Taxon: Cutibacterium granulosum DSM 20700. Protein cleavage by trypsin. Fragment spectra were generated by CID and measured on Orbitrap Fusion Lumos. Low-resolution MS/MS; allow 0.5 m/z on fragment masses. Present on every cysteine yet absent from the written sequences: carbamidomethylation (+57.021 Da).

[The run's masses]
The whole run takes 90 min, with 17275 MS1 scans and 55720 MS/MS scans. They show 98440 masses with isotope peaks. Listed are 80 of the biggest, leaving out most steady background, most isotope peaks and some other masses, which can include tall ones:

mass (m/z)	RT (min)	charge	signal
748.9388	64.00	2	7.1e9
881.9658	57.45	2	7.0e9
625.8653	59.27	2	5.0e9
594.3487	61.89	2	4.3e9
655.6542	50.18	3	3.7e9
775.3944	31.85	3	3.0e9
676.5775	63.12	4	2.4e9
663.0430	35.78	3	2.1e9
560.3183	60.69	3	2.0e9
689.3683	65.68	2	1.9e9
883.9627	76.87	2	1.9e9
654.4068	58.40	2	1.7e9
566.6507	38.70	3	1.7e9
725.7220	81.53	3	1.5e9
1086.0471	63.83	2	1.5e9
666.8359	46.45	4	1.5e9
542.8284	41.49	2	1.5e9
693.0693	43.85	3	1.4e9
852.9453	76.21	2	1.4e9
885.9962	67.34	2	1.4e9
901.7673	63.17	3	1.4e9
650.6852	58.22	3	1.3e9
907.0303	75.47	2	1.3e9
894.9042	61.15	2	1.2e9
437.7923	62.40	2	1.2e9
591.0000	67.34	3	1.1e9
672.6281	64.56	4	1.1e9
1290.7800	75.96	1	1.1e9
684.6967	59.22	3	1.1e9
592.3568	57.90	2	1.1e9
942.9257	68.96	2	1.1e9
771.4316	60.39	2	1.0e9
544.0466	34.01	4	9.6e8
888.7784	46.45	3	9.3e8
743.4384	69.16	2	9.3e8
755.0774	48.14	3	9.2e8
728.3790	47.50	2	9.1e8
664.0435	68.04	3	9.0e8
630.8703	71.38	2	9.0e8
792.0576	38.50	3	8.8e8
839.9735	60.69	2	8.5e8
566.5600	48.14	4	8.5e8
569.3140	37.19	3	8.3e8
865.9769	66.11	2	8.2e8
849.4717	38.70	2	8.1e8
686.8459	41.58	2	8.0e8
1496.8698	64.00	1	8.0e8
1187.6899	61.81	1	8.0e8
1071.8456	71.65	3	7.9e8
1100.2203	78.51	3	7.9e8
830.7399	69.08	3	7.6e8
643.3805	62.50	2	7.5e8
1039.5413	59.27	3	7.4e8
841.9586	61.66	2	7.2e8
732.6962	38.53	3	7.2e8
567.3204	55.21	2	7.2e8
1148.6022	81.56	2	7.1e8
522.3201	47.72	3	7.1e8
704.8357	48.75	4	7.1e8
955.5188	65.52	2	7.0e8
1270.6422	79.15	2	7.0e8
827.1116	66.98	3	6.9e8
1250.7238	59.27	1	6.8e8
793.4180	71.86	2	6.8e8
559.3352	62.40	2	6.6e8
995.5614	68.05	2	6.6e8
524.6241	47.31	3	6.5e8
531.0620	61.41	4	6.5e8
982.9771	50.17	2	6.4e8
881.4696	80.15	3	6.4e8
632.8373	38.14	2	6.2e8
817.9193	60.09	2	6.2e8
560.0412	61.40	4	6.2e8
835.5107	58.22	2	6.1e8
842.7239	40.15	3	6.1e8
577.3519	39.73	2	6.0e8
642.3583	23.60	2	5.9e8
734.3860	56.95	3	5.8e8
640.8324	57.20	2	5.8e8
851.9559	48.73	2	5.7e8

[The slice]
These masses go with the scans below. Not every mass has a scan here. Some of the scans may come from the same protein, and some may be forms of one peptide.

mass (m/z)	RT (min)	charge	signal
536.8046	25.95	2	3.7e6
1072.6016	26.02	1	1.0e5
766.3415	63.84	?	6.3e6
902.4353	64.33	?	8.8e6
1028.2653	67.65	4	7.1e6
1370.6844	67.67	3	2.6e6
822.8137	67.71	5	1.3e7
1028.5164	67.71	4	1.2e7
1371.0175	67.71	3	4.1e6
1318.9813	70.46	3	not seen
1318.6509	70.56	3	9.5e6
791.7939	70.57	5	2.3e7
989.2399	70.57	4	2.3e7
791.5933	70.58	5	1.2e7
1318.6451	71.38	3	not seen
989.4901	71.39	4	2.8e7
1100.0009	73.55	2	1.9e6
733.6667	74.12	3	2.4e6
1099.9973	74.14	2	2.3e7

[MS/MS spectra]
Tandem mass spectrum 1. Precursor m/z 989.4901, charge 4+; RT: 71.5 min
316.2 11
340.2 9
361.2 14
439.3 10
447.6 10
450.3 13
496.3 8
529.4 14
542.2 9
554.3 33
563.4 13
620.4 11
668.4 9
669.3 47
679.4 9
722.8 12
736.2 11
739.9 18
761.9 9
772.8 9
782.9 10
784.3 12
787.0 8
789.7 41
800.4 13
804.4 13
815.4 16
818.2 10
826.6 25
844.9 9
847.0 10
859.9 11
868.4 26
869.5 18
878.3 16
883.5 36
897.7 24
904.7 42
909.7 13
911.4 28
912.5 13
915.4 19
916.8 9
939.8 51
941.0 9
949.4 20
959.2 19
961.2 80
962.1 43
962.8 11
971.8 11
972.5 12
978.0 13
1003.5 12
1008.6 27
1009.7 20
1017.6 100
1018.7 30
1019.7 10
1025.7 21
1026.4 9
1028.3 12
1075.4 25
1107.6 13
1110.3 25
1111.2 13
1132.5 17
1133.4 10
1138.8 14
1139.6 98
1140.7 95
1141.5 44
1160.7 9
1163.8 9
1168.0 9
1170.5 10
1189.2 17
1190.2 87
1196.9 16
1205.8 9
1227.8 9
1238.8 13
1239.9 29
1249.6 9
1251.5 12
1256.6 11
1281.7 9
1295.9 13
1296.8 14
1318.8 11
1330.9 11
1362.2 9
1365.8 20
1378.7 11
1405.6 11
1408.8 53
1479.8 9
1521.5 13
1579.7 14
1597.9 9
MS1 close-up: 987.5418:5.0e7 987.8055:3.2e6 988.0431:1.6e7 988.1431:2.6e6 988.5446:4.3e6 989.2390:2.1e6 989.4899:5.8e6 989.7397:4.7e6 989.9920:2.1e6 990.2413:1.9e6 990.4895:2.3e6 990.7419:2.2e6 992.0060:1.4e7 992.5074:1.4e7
Fragment assignments:
  915.4 y7
  1189.2 y20²⁺
  1238.8 y21²⁺
  450.3 b4
  668.4 b6
  911.4 b8
  1139.6 b10
  1365.8 b12
  739.9 b13²⁺
  789.7 b14²⁺
  847.0 b15²⁺
  904.7 b16²⁺
  1110.3 b20²⁺
  361.2 b3-H2O
  961.2 b17²⁺ or y16²⁺
  1017.6 y17²⁺ or b18²⁺
  912.5 b8 iso1
ID: HLQAMSDQLDPELVDDLLNAPQLTEHDLVDQERR picked at isotope +1
ID confidence: low, 40%
Next best: HLQAMSDQLDPELVDDLLN[Deamidated]APQLTEHDLVDQERR - very low, 30%; HLQAMSDQLDPELVDDLLNAPQ[Deamidated]LTEHDLVDQERR - very low, 5%
Protein: Pyruvate-flavodoxin oxidoreductase (L860_08700, A0A9X5R0A4), if the peptide is right

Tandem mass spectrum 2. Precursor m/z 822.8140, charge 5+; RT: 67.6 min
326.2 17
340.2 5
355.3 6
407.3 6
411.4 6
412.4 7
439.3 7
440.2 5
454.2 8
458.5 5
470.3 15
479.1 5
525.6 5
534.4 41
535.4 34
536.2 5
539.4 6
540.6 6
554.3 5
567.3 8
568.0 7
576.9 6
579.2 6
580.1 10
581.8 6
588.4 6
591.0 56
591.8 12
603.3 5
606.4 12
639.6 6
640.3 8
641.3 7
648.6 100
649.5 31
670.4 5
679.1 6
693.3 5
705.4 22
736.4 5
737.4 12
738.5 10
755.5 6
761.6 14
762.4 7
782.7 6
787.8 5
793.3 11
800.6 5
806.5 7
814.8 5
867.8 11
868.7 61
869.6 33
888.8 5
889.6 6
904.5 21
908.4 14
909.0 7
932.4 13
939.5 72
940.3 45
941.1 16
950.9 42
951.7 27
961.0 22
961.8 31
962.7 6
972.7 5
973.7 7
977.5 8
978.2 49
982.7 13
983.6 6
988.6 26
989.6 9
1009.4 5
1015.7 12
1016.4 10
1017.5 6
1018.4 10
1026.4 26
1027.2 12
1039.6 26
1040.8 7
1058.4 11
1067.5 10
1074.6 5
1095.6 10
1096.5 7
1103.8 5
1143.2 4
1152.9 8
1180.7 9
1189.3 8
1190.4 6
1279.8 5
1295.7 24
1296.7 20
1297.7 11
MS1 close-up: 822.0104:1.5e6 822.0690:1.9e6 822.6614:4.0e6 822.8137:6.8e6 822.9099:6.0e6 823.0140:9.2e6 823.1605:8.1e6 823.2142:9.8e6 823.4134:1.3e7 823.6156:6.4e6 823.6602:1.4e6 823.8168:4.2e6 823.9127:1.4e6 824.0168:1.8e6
Fragment assignments:
  868.7 y14²⁺
  961.0 y16²⁺
  1189.3 y20²⁺
  793.3 y20³⁺
  407.3 b3
  606.4 b5
  737.4 b6
  939.5 b8
  470.3 b8²⁺
  1067.5 b9
  534.4 b9²⁺
  1180.7 b10
  591.0 b10²⁺
  1295.7 b11
  648.6 b11²⁺
  761.6 b13²⁺
  982.7 b17²⁺
  1095.6 b19²⁺
  806.5 b7-H2O
  867.8 b15²⁺ or b23³⁺
ID: RHLQAMSDQLDPELVDDLLNAPQLTEHDLVDQERR
ID confidence: very high, 98%
Protein: Pyruvate-flavodoxin oxidoreductase (L860_08700, A0A9X5R0A4)

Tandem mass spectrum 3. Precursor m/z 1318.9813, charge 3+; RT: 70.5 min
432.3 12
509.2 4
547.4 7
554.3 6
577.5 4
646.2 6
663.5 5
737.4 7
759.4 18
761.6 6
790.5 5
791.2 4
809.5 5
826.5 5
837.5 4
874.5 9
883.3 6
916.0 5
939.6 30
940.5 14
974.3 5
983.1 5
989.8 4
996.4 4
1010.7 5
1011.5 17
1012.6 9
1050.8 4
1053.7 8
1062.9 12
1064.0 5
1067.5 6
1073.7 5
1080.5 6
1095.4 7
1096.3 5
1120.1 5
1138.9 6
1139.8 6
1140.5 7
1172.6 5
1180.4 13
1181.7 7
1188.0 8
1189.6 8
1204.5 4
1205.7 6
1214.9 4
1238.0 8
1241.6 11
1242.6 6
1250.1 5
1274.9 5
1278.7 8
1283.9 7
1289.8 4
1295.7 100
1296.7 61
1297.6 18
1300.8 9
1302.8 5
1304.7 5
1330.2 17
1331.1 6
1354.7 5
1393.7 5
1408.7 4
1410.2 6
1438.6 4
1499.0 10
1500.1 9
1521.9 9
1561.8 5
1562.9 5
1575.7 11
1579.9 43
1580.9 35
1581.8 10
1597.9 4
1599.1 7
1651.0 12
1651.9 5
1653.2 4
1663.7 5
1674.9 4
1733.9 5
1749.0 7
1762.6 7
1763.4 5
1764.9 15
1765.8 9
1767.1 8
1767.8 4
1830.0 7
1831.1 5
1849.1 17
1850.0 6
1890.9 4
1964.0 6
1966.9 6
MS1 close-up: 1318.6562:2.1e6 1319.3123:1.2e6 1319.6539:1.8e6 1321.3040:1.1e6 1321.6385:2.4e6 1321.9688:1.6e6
Fragment assignments:
  432.3 y3
  547.4 y4
  759.4 y6
  874.5 y7
  1011.5 y8
  1140.5 y9
  1241.6 y10
  1354.7 y11
  1579.9 y13
  1651.0 y14
  1764.9 y15
  1053.7 y18²⁺
  1330.2 y23²⁺
  1674.9 y29²⁺
  737.4 b6
  1067.5 b9
  1180.4 b10
  1295.7 b11
  1521.9 b13
  1733.9 b15
  1849.1 b16
  1964.0 b17
  1300.8 b23²⁺
  1561.8 y13-H2O
  1278.7 b11-NH3
  939.6 b8 or y16²⁺
  1012.6 y8 iso1
  1242.6 y10 iso1
  1296.7 b11 iso1
  1580.9 y13 iso1
  1651.9 y14 iso1
  1765.8 y15 iso1
  1850.0 b16 iso1
ID: RHLQAMSDQLDPELVDDLLNAPQLTEHDLVDQER picked at isotope +1
ID confidence: moderate, 75%
Next best: RHLQAMSDQLDPELVDDLLNAPQ[Deamidated]LTEHDLVDQER - very low, 5%
Protein: Pyruvate-flavodoxin oxidoreductase (L860_08700, A0A9X5R0A4), if the peptide is right

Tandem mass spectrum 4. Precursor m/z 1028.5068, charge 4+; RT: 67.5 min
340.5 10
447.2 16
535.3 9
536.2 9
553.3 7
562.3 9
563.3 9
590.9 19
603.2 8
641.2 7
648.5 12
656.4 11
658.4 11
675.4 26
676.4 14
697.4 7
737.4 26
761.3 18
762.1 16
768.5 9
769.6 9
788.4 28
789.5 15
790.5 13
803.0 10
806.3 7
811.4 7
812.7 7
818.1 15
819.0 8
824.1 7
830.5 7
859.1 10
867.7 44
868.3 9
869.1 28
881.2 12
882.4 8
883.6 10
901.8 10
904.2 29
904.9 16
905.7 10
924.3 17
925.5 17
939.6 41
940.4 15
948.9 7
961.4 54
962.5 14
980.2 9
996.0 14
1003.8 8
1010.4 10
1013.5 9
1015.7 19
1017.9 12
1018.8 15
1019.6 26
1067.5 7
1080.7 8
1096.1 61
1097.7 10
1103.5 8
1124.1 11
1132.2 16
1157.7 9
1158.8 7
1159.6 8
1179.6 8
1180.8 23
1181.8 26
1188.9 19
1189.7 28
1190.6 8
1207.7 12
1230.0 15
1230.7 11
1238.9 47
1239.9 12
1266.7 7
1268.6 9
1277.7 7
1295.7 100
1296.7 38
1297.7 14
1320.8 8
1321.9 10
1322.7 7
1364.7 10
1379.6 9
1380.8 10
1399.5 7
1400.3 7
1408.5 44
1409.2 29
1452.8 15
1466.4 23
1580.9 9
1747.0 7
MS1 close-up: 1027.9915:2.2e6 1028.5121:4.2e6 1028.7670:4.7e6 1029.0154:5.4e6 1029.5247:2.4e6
Fragment assignments:
  869.1 y14²⁺
  961.4 y16²⁺
  1132.2 y19²⁺
  1189.7 y20²⁺
  1238.9 y21²⁺
  1466.4 y25²⁺
  1015.7 y26³⁺
  535.3 b4
  737.4 b6
  939.6 b8
  1067.5 b9
  1180.8 b10
  590.9 b10²⁺
  648.5 b11²⁺
  818.1 b14²⁺
  1013.5 y8-H2O
  1380.8 y11-H2O
  1277.7 b11-H2O
  867.7 b15²⁺ or b23³⁺
  1295.7 b11 or y22²⁺
  940.4 b8 iso1
ID: RHLQAMSDQLDPELVDDLLNAPQLTEHDLVDQ[Deamidated]ERR
ID confidence: very low, 35%
Next best: RHLQAMSDQLDPELVDDLLN[Deamidated]APQLTEHDLVDQERR - very low, 30%; RHLQAMSDQLDPELVDDLLNAPQ[Deamidated]LTEHDLVDQERR - very low, 20%
Protein: Pyruvate-flavodoxin oxidoreductase (L860_08700, A0A9X5R0A4)

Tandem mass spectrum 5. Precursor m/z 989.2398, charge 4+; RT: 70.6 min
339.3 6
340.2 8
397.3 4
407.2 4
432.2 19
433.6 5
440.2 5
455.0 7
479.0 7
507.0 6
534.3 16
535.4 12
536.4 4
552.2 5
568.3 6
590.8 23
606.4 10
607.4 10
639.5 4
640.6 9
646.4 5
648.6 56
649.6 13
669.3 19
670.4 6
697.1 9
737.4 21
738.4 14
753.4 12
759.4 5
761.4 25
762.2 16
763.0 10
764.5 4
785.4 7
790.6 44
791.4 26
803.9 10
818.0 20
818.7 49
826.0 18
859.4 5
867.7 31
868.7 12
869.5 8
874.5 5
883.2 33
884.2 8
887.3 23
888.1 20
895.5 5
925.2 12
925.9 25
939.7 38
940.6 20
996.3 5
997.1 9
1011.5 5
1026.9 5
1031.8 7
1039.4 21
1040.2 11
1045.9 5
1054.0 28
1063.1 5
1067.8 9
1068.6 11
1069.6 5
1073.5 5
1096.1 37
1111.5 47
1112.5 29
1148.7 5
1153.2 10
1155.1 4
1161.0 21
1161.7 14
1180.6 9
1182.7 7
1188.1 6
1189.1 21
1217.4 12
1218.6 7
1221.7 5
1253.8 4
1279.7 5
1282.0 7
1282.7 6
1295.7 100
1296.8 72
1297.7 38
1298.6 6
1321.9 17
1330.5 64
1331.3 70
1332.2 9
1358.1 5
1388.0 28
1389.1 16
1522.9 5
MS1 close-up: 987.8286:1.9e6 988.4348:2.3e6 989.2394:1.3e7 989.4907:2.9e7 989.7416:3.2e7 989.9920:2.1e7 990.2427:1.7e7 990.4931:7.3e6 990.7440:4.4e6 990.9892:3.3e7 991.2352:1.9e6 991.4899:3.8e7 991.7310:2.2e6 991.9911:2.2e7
Against scan 2, this peptide measures about 156.10 Da lighter. Recurring here: scan 2's b5, b6, b9²⁺, b10, b10²⁺, b11, b11²⁺ and b13²⁺. Moved by the same mass, divided by the ion's charge: that scan's y14²⁺ to 790.6 (y13²⁺ here), y16²⁺ to 883.2 (y15²⁺ here).
Fragment assignments:
  432.2 y3
  646.4 y5
  759.4 y6
  874.5 y7
  1011.5 y8
  790.6 y13²⁺
  826.0 y14²⁺
  883.2 y15²⁺
  996.3 y17²⁺
  1054.0 y18²⁺
  1161.0 y20²⁺
  1217.4 y21²⁺
  1282.0 y22²⁺
  1330.5 y23²⁺
  887.3 y23³⁺
  1388.0 y24²⁺
  407.2 b3
  606.4 b5
  737.4 b6
  534.3 b9²⁺
  1180.6 b10
  590.8 b10²⁺
  1295.7 b11
  648.6 b11²⁺
  761.4 b13²⁺
  818.0 b14²⁺
  925.2 b16²⁺
  1039.4 b18²⁺
  1188.1 b21²⁺
  697.1 b12²⁺ or y18-H2O³⁺
  867.7 b15²⁺ or b23³⁺
  939.7 b8 or y16²⁺
  1296.8 b11 iso1
ID: RHLQAMSDQLDPELVDDLLNAPQLTEHDLVDQER
ID confidence: very high, 98%
Protein: Pyruvate-flavodoxin oxidoreductase (L860_08700, A0A9X5R0A4)

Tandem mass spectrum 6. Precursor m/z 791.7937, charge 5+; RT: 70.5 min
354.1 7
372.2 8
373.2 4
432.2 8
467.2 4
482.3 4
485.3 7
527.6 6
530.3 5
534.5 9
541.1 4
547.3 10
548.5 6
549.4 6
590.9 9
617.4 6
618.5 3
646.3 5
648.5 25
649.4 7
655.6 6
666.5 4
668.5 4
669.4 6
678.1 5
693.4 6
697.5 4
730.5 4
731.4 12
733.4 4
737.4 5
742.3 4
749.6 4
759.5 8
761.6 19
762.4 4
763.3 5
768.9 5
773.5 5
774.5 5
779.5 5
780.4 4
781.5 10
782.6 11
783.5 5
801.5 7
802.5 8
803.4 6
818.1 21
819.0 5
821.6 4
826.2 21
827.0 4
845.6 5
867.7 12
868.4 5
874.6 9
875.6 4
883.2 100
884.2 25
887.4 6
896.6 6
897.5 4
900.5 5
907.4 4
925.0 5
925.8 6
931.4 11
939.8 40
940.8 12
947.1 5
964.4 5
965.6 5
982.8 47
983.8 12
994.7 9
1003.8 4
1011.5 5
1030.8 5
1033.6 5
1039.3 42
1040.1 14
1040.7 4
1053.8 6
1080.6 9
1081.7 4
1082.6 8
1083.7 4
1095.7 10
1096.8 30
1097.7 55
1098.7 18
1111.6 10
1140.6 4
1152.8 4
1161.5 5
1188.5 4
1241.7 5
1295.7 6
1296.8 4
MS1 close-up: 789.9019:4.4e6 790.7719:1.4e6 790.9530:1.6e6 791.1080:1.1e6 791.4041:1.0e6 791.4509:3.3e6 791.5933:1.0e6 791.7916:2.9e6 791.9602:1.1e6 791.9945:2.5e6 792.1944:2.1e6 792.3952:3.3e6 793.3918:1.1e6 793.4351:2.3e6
Fragment assignments:
  432.2 y3
  547.3 y4
  646.3 y5
  759.5 y6
  874.6 y7
  1011.5 y8
  1140.6 y9
  1241.7 y10
  826.2 y14²⁺
  883.2 y15²⁺
  1111.6 y19²⁺
  737.4 b6
  534.5 b9²⁺
  590.9 b10²⁺
  1295.7 b11
  648.5 b11²⁺
  761.6 b13²⁺
  818.1 b14²⁺
  867.7 b15²⁺
  982.8 b17²⁺
  1039.3 b18²⁺
  1095.7 b19²⁺
  875.6 y7 iso1
  1296.8 b11 iso1
ID: RHLQAMSDQLDPELVDDLLN[Deamidated]APQLTEHDLVDQER
ID confidence: low, 45%
Next best: RHLQAMSDQLDPELVDDLLNAPQLTEHDLVDQER picked at isotope +1 - very low, 35%; RHLQAMSDQLDPELVDDLLNAPQ[Deamidated]LTEHDLVDQER - very low, 10%
Protein: Pyruvate-flavodoxin oxidoreductase (L860_08700, A0A9X5R0A4)

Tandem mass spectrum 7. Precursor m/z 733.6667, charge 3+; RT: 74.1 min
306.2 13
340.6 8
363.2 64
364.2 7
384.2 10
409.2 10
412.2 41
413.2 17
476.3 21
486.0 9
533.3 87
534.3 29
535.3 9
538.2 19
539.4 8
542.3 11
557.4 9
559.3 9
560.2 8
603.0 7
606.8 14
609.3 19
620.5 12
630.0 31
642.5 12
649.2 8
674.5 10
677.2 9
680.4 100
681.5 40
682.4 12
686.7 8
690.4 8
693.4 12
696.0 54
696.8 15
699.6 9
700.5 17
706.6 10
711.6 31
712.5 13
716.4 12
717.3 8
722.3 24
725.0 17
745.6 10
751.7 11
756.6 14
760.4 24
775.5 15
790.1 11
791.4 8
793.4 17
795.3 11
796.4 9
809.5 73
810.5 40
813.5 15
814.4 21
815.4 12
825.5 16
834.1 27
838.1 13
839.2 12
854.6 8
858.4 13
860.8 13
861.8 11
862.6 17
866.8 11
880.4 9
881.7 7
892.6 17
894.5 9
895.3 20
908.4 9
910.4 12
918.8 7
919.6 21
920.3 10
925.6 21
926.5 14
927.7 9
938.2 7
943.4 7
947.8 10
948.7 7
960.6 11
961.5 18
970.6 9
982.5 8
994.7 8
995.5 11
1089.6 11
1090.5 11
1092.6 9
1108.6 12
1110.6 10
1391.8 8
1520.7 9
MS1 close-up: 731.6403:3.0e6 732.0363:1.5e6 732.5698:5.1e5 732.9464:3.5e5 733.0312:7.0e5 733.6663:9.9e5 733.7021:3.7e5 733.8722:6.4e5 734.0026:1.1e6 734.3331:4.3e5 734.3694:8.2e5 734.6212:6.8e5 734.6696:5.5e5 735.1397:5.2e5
Fragment assignments:
  306.2 y2
  363.2 y3
  476.3 y4
  533.3 y5
  680.4 y6
  809.5 y7
  880.4 y8
  995.5 y9
  1110.6 y10
  620.5 y11²⁺
  894.5 y16²⁺
  412.2 b4
  960.6 b9
  603.0 b11²⁺
  696.0 b13²⁺
  760.4 b14²⁺
  834.1 b15²⁺
  862.6 b16²⁺
  918.8 b17²⁺
  791.4 y7-H2O
  943.4 b9-NH3
  384.2 a4
  364.2 y3 iso1
  534.3 y5 iso1
  681.5 y6 iso1
  810.5 y7 iso1
ID: GPAWSNSLFEDN[Deamidated]AEFGLGMR
ID confidence: high, 85%
Next best: GPAWSN[Deamidated]SLFEDNAEFGLGMR - very low, 10%
Protein: Pyruvate-flavodoxin oxidoreductase (L860_08700, A0A9X5R0A4)

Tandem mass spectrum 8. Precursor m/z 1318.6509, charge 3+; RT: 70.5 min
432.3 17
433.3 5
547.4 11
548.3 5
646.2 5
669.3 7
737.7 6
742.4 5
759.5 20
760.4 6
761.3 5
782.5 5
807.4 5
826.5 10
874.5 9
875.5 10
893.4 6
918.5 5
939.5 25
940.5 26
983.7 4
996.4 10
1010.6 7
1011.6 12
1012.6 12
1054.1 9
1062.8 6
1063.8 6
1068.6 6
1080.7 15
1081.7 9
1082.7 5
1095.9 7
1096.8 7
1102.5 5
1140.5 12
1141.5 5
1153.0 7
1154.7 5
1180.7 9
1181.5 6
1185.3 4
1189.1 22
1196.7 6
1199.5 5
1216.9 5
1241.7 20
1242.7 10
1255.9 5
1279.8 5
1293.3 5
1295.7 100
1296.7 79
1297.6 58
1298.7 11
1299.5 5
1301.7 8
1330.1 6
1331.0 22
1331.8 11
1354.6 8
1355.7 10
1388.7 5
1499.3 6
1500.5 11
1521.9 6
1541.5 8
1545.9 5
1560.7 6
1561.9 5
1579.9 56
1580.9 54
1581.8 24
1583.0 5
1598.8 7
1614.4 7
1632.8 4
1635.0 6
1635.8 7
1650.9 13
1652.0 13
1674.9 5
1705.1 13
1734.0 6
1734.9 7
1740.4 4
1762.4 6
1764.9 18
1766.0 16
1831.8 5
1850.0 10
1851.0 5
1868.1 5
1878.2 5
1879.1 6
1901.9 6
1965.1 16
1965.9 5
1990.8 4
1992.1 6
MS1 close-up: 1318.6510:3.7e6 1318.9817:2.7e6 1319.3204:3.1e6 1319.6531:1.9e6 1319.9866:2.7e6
The same neutral mass as scan 5, in a different charge state and at about the same time. The peaks in common include scan 5's b10, b11, y3, y6, y7, y8 and y17²⁺.
Fragment assignments:
  432.3 y3
  547.4 y4
  759.5 y6
  874.5 y7
  1011.6 y8
  1140.5 y9
  1241.7 y10
  1354.6 y11
  1579.9 y13
  1650.9 y14
  1764.9 y15
  1878.2 y16
  996.4 y17²⁺
  1674.9 y29²⁺
  939.5 b8
  1180.7 b10
  1295.7 b11
  1521.9 b13
  1635.0 b14
  1734.0 b15
  1095.9 b19²⁺
  1632.8 y14-H2O
  433.3 y3 iso1
  548.3 y4 iso1
  760.4 y6 iso1
  1141.5 y9 iso1
  1181.5 b10 iso1
  1242.7 y10 iso1
  1296.7 b11 iso1
  1580.9 y13 iso1
  1652.0 y14 iso1
  1734.9 b15 iso1
  1766.0 y15 iso1
  1879.1 y16 iso1
ID: RHLQAMSDQLDPELVDDLLNAPQLTEHDLVDQER
ID confidence: very high, 99%
Protein: Pyruvate-flavodoxin oxidoreductase (L860_08700, A0A9X5R0A4)

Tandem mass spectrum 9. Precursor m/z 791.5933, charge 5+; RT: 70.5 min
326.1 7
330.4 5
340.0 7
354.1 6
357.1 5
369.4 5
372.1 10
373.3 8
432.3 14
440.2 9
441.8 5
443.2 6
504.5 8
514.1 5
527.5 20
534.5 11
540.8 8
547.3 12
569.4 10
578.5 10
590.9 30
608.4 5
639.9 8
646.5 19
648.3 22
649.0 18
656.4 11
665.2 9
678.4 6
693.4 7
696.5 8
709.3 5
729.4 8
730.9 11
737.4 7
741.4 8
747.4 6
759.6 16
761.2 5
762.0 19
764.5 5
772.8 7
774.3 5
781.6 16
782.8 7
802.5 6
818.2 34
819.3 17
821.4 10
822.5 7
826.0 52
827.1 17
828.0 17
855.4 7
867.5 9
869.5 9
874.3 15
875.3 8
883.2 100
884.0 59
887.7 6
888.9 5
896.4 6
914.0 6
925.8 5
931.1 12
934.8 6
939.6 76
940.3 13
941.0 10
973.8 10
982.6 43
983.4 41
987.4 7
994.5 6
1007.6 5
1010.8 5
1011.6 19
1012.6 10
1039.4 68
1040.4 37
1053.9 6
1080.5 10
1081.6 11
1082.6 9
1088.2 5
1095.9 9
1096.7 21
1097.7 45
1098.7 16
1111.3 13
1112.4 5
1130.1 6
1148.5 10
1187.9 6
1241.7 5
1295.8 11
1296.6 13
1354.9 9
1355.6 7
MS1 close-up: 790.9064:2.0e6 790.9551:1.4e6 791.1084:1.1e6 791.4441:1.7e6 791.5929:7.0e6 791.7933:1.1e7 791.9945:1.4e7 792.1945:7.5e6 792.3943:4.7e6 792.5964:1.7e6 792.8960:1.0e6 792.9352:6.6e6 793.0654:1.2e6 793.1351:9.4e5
The same neutral mass as scan 5, in a different charge state and at about the same time. Shared peaks include scan 5's b18²⁺, y3, y5, y6, y8, y14²⁺, y15²⁺ and y18²⁺.
Fragment assignments:
  432.3 y3
  547.3 y4
  646.5 y5
  759.6 y6
  1011.6 y8
  1241.7 y10
  1354.9 y11
  826.0 y14²⁺
  883.2 y15²⁺
  1053.9 y18²⁺
  1111.3 y19²⁺
  737.4 b6
  369.4 b6²⁺
  939.6 b8
  534.5 b9²⁺
  590.9 b10²⁺
  1295.8 b11
  818.2 b14²⁺
  982.6 b17²⁺
  1039.4 b18²⁺
  1095.9 b19²⁺
  973.8 b17-H2O²⁺
  578.5 a5
  867.5 b15²⁺ or b23³⁺
  1012.6 y8 iso1
ID: RHLQAMSDQLDPELVDDLLNAPQLTEHDLVDQER
ID confidence: very high, 99%
Protein: Pyruvate-flavodoxin oxidoreductase (L860_08700, A0A9X5R0A4)

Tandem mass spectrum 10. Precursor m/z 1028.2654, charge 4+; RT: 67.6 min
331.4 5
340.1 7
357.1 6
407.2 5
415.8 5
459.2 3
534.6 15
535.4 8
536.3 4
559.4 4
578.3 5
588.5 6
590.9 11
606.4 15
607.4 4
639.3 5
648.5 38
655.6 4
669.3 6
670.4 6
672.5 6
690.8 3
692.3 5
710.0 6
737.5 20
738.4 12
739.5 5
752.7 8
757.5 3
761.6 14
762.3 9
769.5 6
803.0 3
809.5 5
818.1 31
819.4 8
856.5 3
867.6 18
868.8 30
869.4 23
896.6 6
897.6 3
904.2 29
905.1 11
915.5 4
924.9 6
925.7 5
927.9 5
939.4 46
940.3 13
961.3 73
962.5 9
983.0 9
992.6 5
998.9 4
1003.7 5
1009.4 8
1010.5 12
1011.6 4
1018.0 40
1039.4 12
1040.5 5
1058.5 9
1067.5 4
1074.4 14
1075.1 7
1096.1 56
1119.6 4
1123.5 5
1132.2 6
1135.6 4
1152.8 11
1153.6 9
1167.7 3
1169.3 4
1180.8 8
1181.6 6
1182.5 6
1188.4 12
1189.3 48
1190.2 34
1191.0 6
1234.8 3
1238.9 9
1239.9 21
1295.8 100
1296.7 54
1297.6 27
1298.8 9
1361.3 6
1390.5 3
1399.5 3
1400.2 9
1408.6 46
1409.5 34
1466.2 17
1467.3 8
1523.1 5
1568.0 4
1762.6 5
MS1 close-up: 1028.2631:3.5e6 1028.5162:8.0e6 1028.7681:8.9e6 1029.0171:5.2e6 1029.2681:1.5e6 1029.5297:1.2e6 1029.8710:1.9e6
The same neutral mass as scan 2, at another charge and at about the same time. The peaks in common include scan 2's b9, b9²⁺, b10²⁺, b11²⁺, b13²⁺, y14²⁺, y16²⁺ and y20²⁺.
Fragment assignments:
  331.4 y2
  915.5 y7
  1167.7 y9
  1296.7 y10
  868.8 y14²⁺
  904.2 y15²⁺
  961.3 y16²⁺
  1018.0 y17²⁺
  1074.4 y18²⁺
  1189.3 y20²⁺
  1238.9 y21²⁺
  1408.6 y24²⁺
  1466.2 y25²⁺
  535.4 b4
  606.4 b5
  737.5 b6
  1067.5 b9
  534.6 b9²⁺
  590.9 b10²⁺
  648.5 b11²⁺
  761.6 b13²⁺
  818.1 b14²⁺
  1152.8 b20²⁺
  1188.4 b21²⁺
  867.6 b15²⁺ or b23³⁺
  939.4 b8 or y24³⁺
  607.4 b5 iso1
  738.4 b6 iso1
  1297.6 y10 iso1
ID: RHLQAMSDQLDPELVDDLLNAPQLTEHDLVDQERR
ID confidence: very high, 99%
Protein: Pyruvate-flavodoxin oxidoreductase (L860_08700, A0A9X5R0A4)

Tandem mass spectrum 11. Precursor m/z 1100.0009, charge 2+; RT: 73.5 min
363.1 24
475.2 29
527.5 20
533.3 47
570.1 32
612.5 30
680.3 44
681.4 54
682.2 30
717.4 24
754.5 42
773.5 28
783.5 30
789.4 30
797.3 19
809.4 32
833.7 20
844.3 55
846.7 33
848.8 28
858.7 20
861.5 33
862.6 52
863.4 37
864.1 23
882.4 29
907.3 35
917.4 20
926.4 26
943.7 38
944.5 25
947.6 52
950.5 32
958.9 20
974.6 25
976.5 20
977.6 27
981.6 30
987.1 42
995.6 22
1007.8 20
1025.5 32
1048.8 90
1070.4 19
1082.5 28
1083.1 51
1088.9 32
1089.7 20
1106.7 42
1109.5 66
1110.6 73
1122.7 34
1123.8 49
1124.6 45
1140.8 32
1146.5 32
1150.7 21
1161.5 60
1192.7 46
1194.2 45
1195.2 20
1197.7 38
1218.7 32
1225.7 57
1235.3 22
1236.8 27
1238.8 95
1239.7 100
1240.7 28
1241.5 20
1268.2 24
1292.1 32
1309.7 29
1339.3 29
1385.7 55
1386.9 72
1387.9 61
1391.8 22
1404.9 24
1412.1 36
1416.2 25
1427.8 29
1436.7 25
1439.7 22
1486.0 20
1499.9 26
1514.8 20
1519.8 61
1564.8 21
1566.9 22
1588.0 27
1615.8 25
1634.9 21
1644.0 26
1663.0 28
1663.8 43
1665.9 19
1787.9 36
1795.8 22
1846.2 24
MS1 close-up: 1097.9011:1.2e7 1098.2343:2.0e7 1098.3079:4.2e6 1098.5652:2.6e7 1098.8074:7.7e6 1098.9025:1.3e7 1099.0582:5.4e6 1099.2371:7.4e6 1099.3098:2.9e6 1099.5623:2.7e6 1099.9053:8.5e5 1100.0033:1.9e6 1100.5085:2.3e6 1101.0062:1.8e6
Same neutral mass as scan 7, at another charge. The peaks in common include scan 7's y3, y5, y6, y7, y9 and y10.
Fragment assignments:
  363.1 y3
  533.3 y5
  680.3 y6
  809.4 y7
  995.6 y9
  1110.6 y10
  1239.7 y11
  1386.9 y12
  1499.9 y13
  1787.9 y16
  1519.8 b14
  977.6 y9-H2O
  1240.7 y11 iso1
  1387.9 y12 iso1
ID: GPAWSNSLFEDN[Deamidated]AEFGLGMR
ID confidence: low, 60%
Next best: GPAWSN[Deamidated]SLFEDNAEFGLGMR - very low, 30%
Protein: Pyruvate-flavodoxin oxidoreductase (L860_08700, A0A9X5R0A4)

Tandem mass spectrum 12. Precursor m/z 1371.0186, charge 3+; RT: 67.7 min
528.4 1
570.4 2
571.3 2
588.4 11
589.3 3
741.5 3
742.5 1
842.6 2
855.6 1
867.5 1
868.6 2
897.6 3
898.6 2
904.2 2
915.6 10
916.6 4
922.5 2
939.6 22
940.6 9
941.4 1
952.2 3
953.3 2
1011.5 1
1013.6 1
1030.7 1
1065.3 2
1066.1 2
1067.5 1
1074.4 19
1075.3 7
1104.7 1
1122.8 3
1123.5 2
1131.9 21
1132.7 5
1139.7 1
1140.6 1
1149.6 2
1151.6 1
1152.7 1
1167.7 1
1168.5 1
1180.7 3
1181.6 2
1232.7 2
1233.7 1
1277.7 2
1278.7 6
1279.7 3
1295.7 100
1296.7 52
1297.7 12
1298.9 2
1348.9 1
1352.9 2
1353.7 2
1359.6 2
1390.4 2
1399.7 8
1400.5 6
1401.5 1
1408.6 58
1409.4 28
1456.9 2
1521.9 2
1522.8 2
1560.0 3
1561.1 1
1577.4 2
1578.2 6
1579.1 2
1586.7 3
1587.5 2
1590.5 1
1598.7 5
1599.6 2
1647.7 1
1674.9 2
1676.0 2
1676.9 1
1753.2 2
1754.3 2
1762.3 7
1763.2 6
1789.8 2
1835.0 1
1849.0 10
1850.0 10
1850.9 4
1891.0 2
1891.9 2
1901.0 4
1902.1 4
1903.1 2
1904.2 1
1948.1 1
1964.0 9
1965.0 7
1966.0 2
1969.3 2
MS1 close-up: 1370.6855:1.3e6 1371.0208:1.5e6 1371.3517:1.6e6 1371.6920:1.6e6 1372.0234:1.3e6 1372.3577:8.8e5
Compared with scan 10, this peptide measures about 1.00 Da heavier. Shared peaks include that scan's y7, y10, y15²⁺ and y18²⁺.
Fragment assignments:
  588.4 y4
  915.6 y7
  1296.7 y10
  904.2 y15²⁺
  1074.4 y18²⁺
  1131.9 y19²⁺
  939.6 b8
  1180.7 b10
  1521.9 b13
  1849.0 b16
  1964.0 b17
  1891.0 b33²⁺
  571.3 y4-NH3
  897.6 y7-H2O
  1295.7 b11 or y22²⁺
  1408.6 b25²⁺ or y24²⁺
  898.6 y7-H2O iso1
  916.6 y7 iso1
  940.6 b8 iso1
  1181.6 b10 iso1
  1297.7 y10 iso1
  1522.8 b13 iso1
  1850.0 b16 iso1
  1965.0 b17 iso1
ID: RHLQAMSDQLDPELVDDLLN[Deamidated]APQLTEHDLVDQERR
ID confidence: low, 50%
Next best: RHLQAMSDQLDPELVDDLLNAPQ[Deamidated]LTEHDLVDQERR - very low, 30%
Protein: Pyruvate-flavodoxin oxidoreductase (L860_08700, A0A9X5R0A4), if the peptide is right

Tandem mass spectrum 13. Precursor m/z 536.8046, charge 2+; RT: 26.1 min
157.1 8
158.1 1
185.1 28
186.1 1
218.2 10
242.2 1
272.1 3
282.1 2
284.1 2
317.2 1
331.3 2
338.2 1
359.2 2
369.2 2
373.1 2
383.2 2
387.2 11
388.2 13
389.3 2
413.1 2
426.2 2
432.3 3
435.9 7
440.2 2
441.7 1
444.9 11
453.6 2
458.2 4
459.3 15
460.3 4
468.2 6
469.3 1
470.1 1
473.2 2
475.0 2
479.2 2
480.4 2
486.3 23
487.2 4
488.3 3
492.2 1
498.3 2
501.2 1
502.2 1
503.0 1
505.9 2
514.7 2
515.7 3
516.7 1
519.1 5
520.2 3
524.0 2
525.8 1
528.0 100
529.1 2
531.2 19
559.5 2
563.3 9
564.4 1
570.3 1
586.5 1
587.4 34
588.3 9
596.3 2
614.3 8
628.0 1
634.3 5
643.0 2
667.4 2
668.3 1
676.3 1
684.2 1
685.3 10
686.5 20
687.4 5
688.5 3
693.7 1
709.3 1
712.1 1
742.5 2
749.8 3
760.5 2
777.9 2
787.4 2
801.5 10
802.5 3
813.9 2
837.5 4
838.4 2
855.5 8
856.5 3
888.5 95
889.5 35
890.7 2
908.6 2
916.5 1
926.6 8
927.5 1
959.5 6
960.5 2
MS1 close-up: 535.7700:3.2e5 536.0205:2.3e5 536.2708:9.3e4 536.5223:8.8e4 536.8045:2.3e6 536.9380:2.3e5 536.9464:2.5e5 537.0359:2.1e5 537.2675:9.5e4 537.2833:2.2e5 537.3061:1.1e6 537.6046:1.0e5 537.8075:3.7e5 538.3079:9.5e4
Fragment assignments:
  218.2 y2
  331.3 y3
  388.2 y4
  459.3 y5
  587.4 y6
  686.5 y7
  801.5 y8
  888.5 y9
  444.9 y9²⁺
  959.5 y10
  480.4 y10²⁺
  185.1 b2
  272.1 b3
  387.2 b4
  486.3 b5
  614.3 b6
  685.3 b7
  742.5 b8
  855.5 b9
  926.6 b10
  468.2 b5-H2O
  837.5 b9-H2O
  157.1 a2
  359.2 a4
  528.0 prec-H2O²⁺
  389.3 y4 iso1
  460.3 y5 iso1
  469.3 b5-H2O iso1
  487.2 b5 iso1
  588.3 y6 iso1
  687.4 y7 iso1
  802.5 y8 iso1
  856.5 b9 iso1
  889.5 y9 iso1
  927.5 b10 iso1
  960.5 y10 iso1
ID: LASDVQAGLAK
ID confidence: very high, 99%
Protein: Pyruvate-flavodoxin oxidoreductase (L860_08700, A0A9X5R0A4)

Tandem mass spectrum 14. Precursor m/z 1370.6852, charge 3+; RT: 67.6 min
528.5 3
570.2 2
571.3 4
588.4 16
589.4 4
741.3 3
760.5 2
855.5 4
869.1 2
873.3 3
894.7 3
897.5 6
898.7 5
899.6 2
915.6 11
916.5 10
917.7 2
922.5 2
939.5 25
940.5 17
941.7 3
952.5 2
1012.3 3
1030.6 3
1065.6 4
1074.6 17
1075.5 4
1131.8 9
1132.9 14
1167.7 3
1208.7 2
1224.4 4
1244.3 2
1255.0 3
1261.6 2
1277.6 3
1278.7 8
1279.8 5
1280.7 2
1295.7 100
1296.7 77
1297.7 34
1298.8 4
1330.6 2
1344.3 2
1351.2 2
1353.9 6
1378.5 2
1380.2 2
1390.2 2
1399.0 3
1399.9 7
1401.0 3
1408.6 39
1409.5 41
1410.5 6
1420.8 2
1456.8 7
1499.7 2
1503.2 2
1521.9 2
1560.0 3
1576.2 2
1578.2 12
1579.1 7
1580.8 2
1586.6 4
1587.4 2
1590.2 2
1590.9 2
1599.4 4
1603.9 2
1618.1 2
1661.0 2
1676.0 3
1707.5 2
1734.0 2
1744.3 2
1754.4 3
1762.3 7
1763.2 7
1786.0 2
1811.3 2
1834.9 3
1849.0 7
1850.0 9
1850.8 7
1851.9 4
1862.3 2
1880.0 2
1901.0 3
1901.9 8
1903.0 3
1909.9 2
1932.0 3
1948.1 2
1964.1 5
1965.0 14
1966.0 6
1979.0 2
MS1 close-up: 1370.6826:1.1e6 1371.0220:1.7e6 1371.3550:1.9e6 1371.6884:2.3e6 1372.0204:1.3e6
The same neutral mass as scan 10, in a different charge state and at about the same time. The peaks in common include scan 10's y7, y9, y10, y18²⁺ and y24²⁺.
Fragment assignments:
  588.4 y4
  915.6 y7
  1030.6 y8
  1167.7 y9
  1296.7 y10
  1074.6 y18²⁺
  1131.8 y19²⁺
  1408.6 y24²⁺
  1586.6 y27²⁺
  939.5 b8
  1295.7 b11
  1734.0 b15
  1849.0 b16
  1964.1 b17
  571.3 y4-NH3
  897.5 y7-H2O
  1578.2 y27-NH3²⁺
  922.5 b8-NH3
  940.5 b8 iso1
  1297.7 y10 iso1
  1850.0 b16 iso1
ID: RHLQAMSDQLDPELVDDLLNAPQLTEHDLVDQERR
ID confidence: high, 90%
Protein: Pyruvate-flavodoxin oxidoreductase (L860_08700, A0A9X5R0A4)

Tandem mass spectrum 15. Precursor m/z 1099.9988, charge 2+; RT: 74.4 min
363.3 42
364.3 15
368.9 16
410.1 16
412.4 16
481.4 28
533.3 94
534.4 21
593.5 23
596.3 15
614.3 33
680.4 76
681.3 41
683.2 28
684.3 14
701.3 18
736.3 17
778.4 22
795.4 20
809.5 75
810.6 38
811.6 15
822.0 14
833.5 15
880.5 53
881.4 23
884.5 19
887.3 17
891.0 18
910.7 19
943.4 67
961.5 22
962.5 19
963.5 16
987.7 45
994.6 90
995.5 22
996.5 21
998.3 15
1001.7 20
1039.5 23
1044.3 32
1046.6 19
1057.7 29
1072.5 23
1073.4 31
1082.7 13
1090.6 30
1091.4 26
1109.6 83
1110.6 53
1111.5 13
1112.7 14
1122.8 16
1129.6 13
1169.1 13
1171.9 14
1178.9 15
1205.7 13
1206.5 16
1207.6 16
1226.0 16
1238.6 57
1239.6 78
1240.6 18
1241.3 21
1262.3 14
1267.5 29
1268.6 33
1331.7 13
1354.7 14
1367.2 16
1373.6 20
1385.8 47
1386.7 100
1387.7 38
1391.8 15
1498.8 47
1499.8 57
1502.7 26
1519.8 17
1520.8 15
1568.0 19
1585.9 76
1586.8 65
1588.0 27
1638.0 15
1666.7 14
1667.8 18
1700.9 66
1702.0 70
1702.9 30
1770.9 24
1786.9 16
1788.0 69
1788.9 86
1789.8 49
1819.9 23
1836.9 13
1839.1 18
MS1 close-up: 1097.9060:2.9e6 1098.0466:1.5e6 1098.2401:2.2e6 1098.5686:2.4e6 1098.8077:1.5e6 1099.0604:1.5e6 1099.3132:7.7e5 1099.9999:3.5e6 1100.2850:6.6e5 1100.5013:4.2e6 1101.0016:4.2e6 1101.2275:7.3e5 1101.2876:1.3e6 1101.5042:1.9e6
The same neutral mass as scan 7, in a different charge state and at about the same time. A modification may sit on another residue here, which would move the fragments between the two sites. Recurring here: scan 7's b4, y3, y5, y6, y7 and y8.
Fragment assignments:
  363.3 y3
  533.3 y5
  680.4 y6
  809.5 y7
  880.5 y8
  994.6 y9
  1109.6 y10
  1238.6 y11
  1385.8 y12
  1498.8 y13
  1585.9 y14
  1700.9 y15
  1788.0 y16
  987.7 y17²⁺
  412.4 b4
  614.3 b6
  701.3 b7
  961.5 b9
  1090.6 b10
  1205.7 b11
  1519.8 b14
  1666.7 b15
  1836.9 b17
  481.4 b5-H2O
  596.3 b6-H2O
  1072.5 b10-H2O
  1373.6 b13-NH3
  1502.7 b14-NH3
  1819.9 b17-NH3
  364.3 y3 iso1
  534.4 y5 iso1
  681.3 y6 iso1
  810.6 y7 iso1
  881.4 y8 iso1
  995.5 y9 iso1
  1110.6 y10 iso1
  1520.8 b14 iso1
  1586.8 y14 iso1
  1667.8 b15 iso1
  1702.0 y15 iso1
  1788.9 y16 iso1
ID: GPAWSN[Deamidated]SLFEDNAEFGLGMR
ID confidence: high, 95%
Protein: Pyruvate-flavodoxin oxidoreductase (L860_08700, A0A9X5R0A4)

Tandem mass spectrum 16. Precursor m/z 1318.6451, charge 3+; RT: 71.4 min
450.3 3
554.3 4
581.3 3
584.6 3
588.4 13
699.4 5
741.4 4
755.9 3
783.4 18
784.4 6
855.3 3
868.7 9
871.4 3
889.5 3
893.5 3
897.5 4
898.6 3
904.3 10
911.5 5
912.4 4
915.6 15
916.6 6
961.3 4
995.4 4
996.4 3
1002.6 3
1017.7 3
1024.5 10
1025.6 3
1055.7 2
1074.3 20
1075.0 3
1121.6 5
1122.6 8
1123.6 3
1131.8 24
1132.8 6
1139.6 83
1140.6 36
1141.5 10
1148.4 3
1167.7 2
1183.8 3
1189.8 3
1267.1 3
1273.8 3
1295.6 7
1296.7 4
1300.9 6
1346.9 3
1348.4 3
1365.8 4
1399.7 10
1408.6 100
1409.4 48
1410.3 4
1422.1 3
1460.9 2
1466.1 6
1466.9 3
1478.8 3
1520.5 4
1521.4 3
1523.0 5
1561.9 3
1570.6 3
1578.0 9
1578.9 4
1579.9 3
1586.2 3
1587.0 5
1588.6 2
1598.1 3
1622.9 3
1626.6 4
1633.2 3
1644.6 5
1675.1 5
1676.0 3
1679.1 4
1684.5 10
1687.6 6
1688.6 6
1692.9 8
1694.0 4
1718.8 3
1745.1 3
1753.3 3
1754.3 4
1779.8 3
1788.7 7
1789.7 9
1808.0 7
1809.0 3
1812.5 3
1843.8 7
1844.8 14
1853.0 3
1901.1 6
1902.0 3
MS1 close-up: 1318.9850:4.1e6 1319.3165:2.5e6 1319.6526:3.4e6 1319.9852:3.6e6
Against scan 10, this peptide measures about 156.12 Da lighter. Shared peaks include that scan's y7, y9, y14²⁺, y18²⁺ and y24²⁺. Moved by the same mass: scan 10's b5 to 450.3 (b4 here), b6 to 581.3 (b5 here), b9 to 911.5 (b8 here).
Fragment assignments:
  588.4 y4
  915.6 y7
  1167.7 y9
  868.7 y14²⁺
  1074.3 y18²⁺
  1131.8 y19²⁺
  1408.6 y24²⁺
  450.3 b4
  581.3 b5
  783.4 b7
  911.5 b8
  1024.5 b9
  1139.6 b10
  1365.8 b12
  1478.8 b13
  1692.9 b15
  1812.5 b32²⁺
  897.5 y7-H2O
  893.5 b8-H2O
  1121.6 b10-H2O
  1789.7 b16-H2O
  904.3 y15²⁺ or b16²⁺
  1122.6 y19-H2O²⁺ or b10-NH3
  1399.7 y24-NH3²⁺ or y24-H2O²⁺
  1578.0 y27-NH3²⁺ or b14
  916.6 y7 iso1
  1025.6 b9 iso1
  1140.6 b10 iso1
  1694.0 b15 iso1
ID: HLQAMSDQLDPELVDDLLNAPQLTEHDLVDQERR
ID confidence: very high, 99%
Protein: Pyruvate-flavodoxin oxidoreductase (L860_08700, A0A9X5R0A4)

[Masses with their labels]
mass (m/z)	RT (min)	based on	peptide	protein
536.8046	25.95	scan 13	LASDVQAGLAK	Pyruvate-flavodoxin oxidoreductase (A0A9X5R0A4)
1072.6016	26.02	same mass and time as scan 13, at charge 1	LASDVQAGLAK	Pyruvate-flavodoxin oxidoreductase (A0A9X5R0A4)
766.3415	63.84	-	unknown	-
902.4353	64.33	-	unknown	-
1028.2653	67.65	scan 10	RHLQAMSDQLDPELVDDLLNAPQLTEHDLVDQERR	Pyruvate-flavodoxin oxidoreductase (A0A9X5R0A4)
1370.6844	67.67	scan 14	RHLQAMSDQLDPELVDDLLNAPQLTEHDLVDQERR	Pyruvate-flavodoxin oxidoreductase (A0A9X5R0A4)
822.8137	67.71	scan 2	RHLQAMSDQLDPELVDDLLNAPQLTEHDLVDQERR	Pyruvate-flavodoxin oxidoreductase (A0A9X5R0A4)
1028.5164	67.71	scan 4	RHLQAMSDQLDPELVDDLLNAPQLTEHDLVDQ[Deamidated]ERR (site uncertain)	Pyruvate-flavodoxin oxidoreductase (A0A9X5R0A4)
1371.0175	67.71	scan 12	RHLQAMSDQLDPELVDDLLN[Deamidated]APQLTEHDLVDQERR (uncertain)	Pyruvate-flavodoxin oxidoreductase (A0A9X5R0A4), if the peptide is right
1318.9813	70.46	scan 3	RHLQAMSDQLDPELVDDLLNAPQLTEHDLVDQER picked at isotope +1 (uncertain)	Pyruvate-flavodoxin oxidoreductase (A0A9X5R0A4), if the peptide is right
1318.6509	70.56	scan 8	RHLQAMSDQLDPELVDDLLNAPQLTEHDLVDQER	Pyruvate-flavodoxin oxidoreductase (A0A9X5R0A4)
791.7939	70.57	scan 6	RHLQAMSDQLDPELVDDLLN[Deamidated]APQLTEHDLVDQER (uncertain)	Pyruvate-flavodoxin oxidoreductase (A0A9X5R0A4)
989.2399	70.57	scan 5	RHLQAMSDQLDPELVDDLLNAPQLTEHDLVDQER	Pyruvate-flavodoxin oxidoreductase (A0A9X5R0A4)
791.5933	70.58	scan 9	RHLQAMSDQLDPELVDDLLNAPQLTEHDLVDQER	Pyruvate-flavodoxin oxidoreductase (A0A9X5R0A4)
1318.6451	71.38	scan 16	HLQAMSDQLDPELVDDLLNAPQLTEHDLVDQERR	Pyruvate-flavodoxin oxidoreductase (A0A9X5R0A4)
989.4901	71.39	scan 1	HLQAMSDQLDPELVDDLLNAPQLTEHDLVDQERR picked at isotope +1 (only a guess)	Pyruvate-flavodoxin oxidoreductase (A0A9X5R0A4), if the peptide is right
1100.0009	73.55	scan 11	GPAWSNSLFEDN[Deamidated]AEFGLGMR (site uncertain)	Pyruvate-flavodoxin oxidoreductase (A0A9X5R0A4)
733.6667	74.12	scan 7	GPAWSNSLFEDN[Deamidated]AEFGLGMR (site uncertain)	Pyruvate-flavodoxin oxidoreductase (A0A9X5R0A4)
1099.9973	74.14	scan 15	GPAWSN[Deamidated]SLFEDNAEFGLGMR	Pyruvate-flavodoxin oxidoreductase (A0A9X5R0A4)

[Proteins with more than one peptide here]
- Scans 2, 4, 5, 6, 7, 8, 9, 10, 11, 13, 14, 15 and 16: 5 peptides of Pyruvate-flavodoxin oxidoreductase (L860_08700, A0A9X5R0A4). These scans cover residues 871-936 of its 1199 residues. Scans 1, 3 and 12 may belong here too.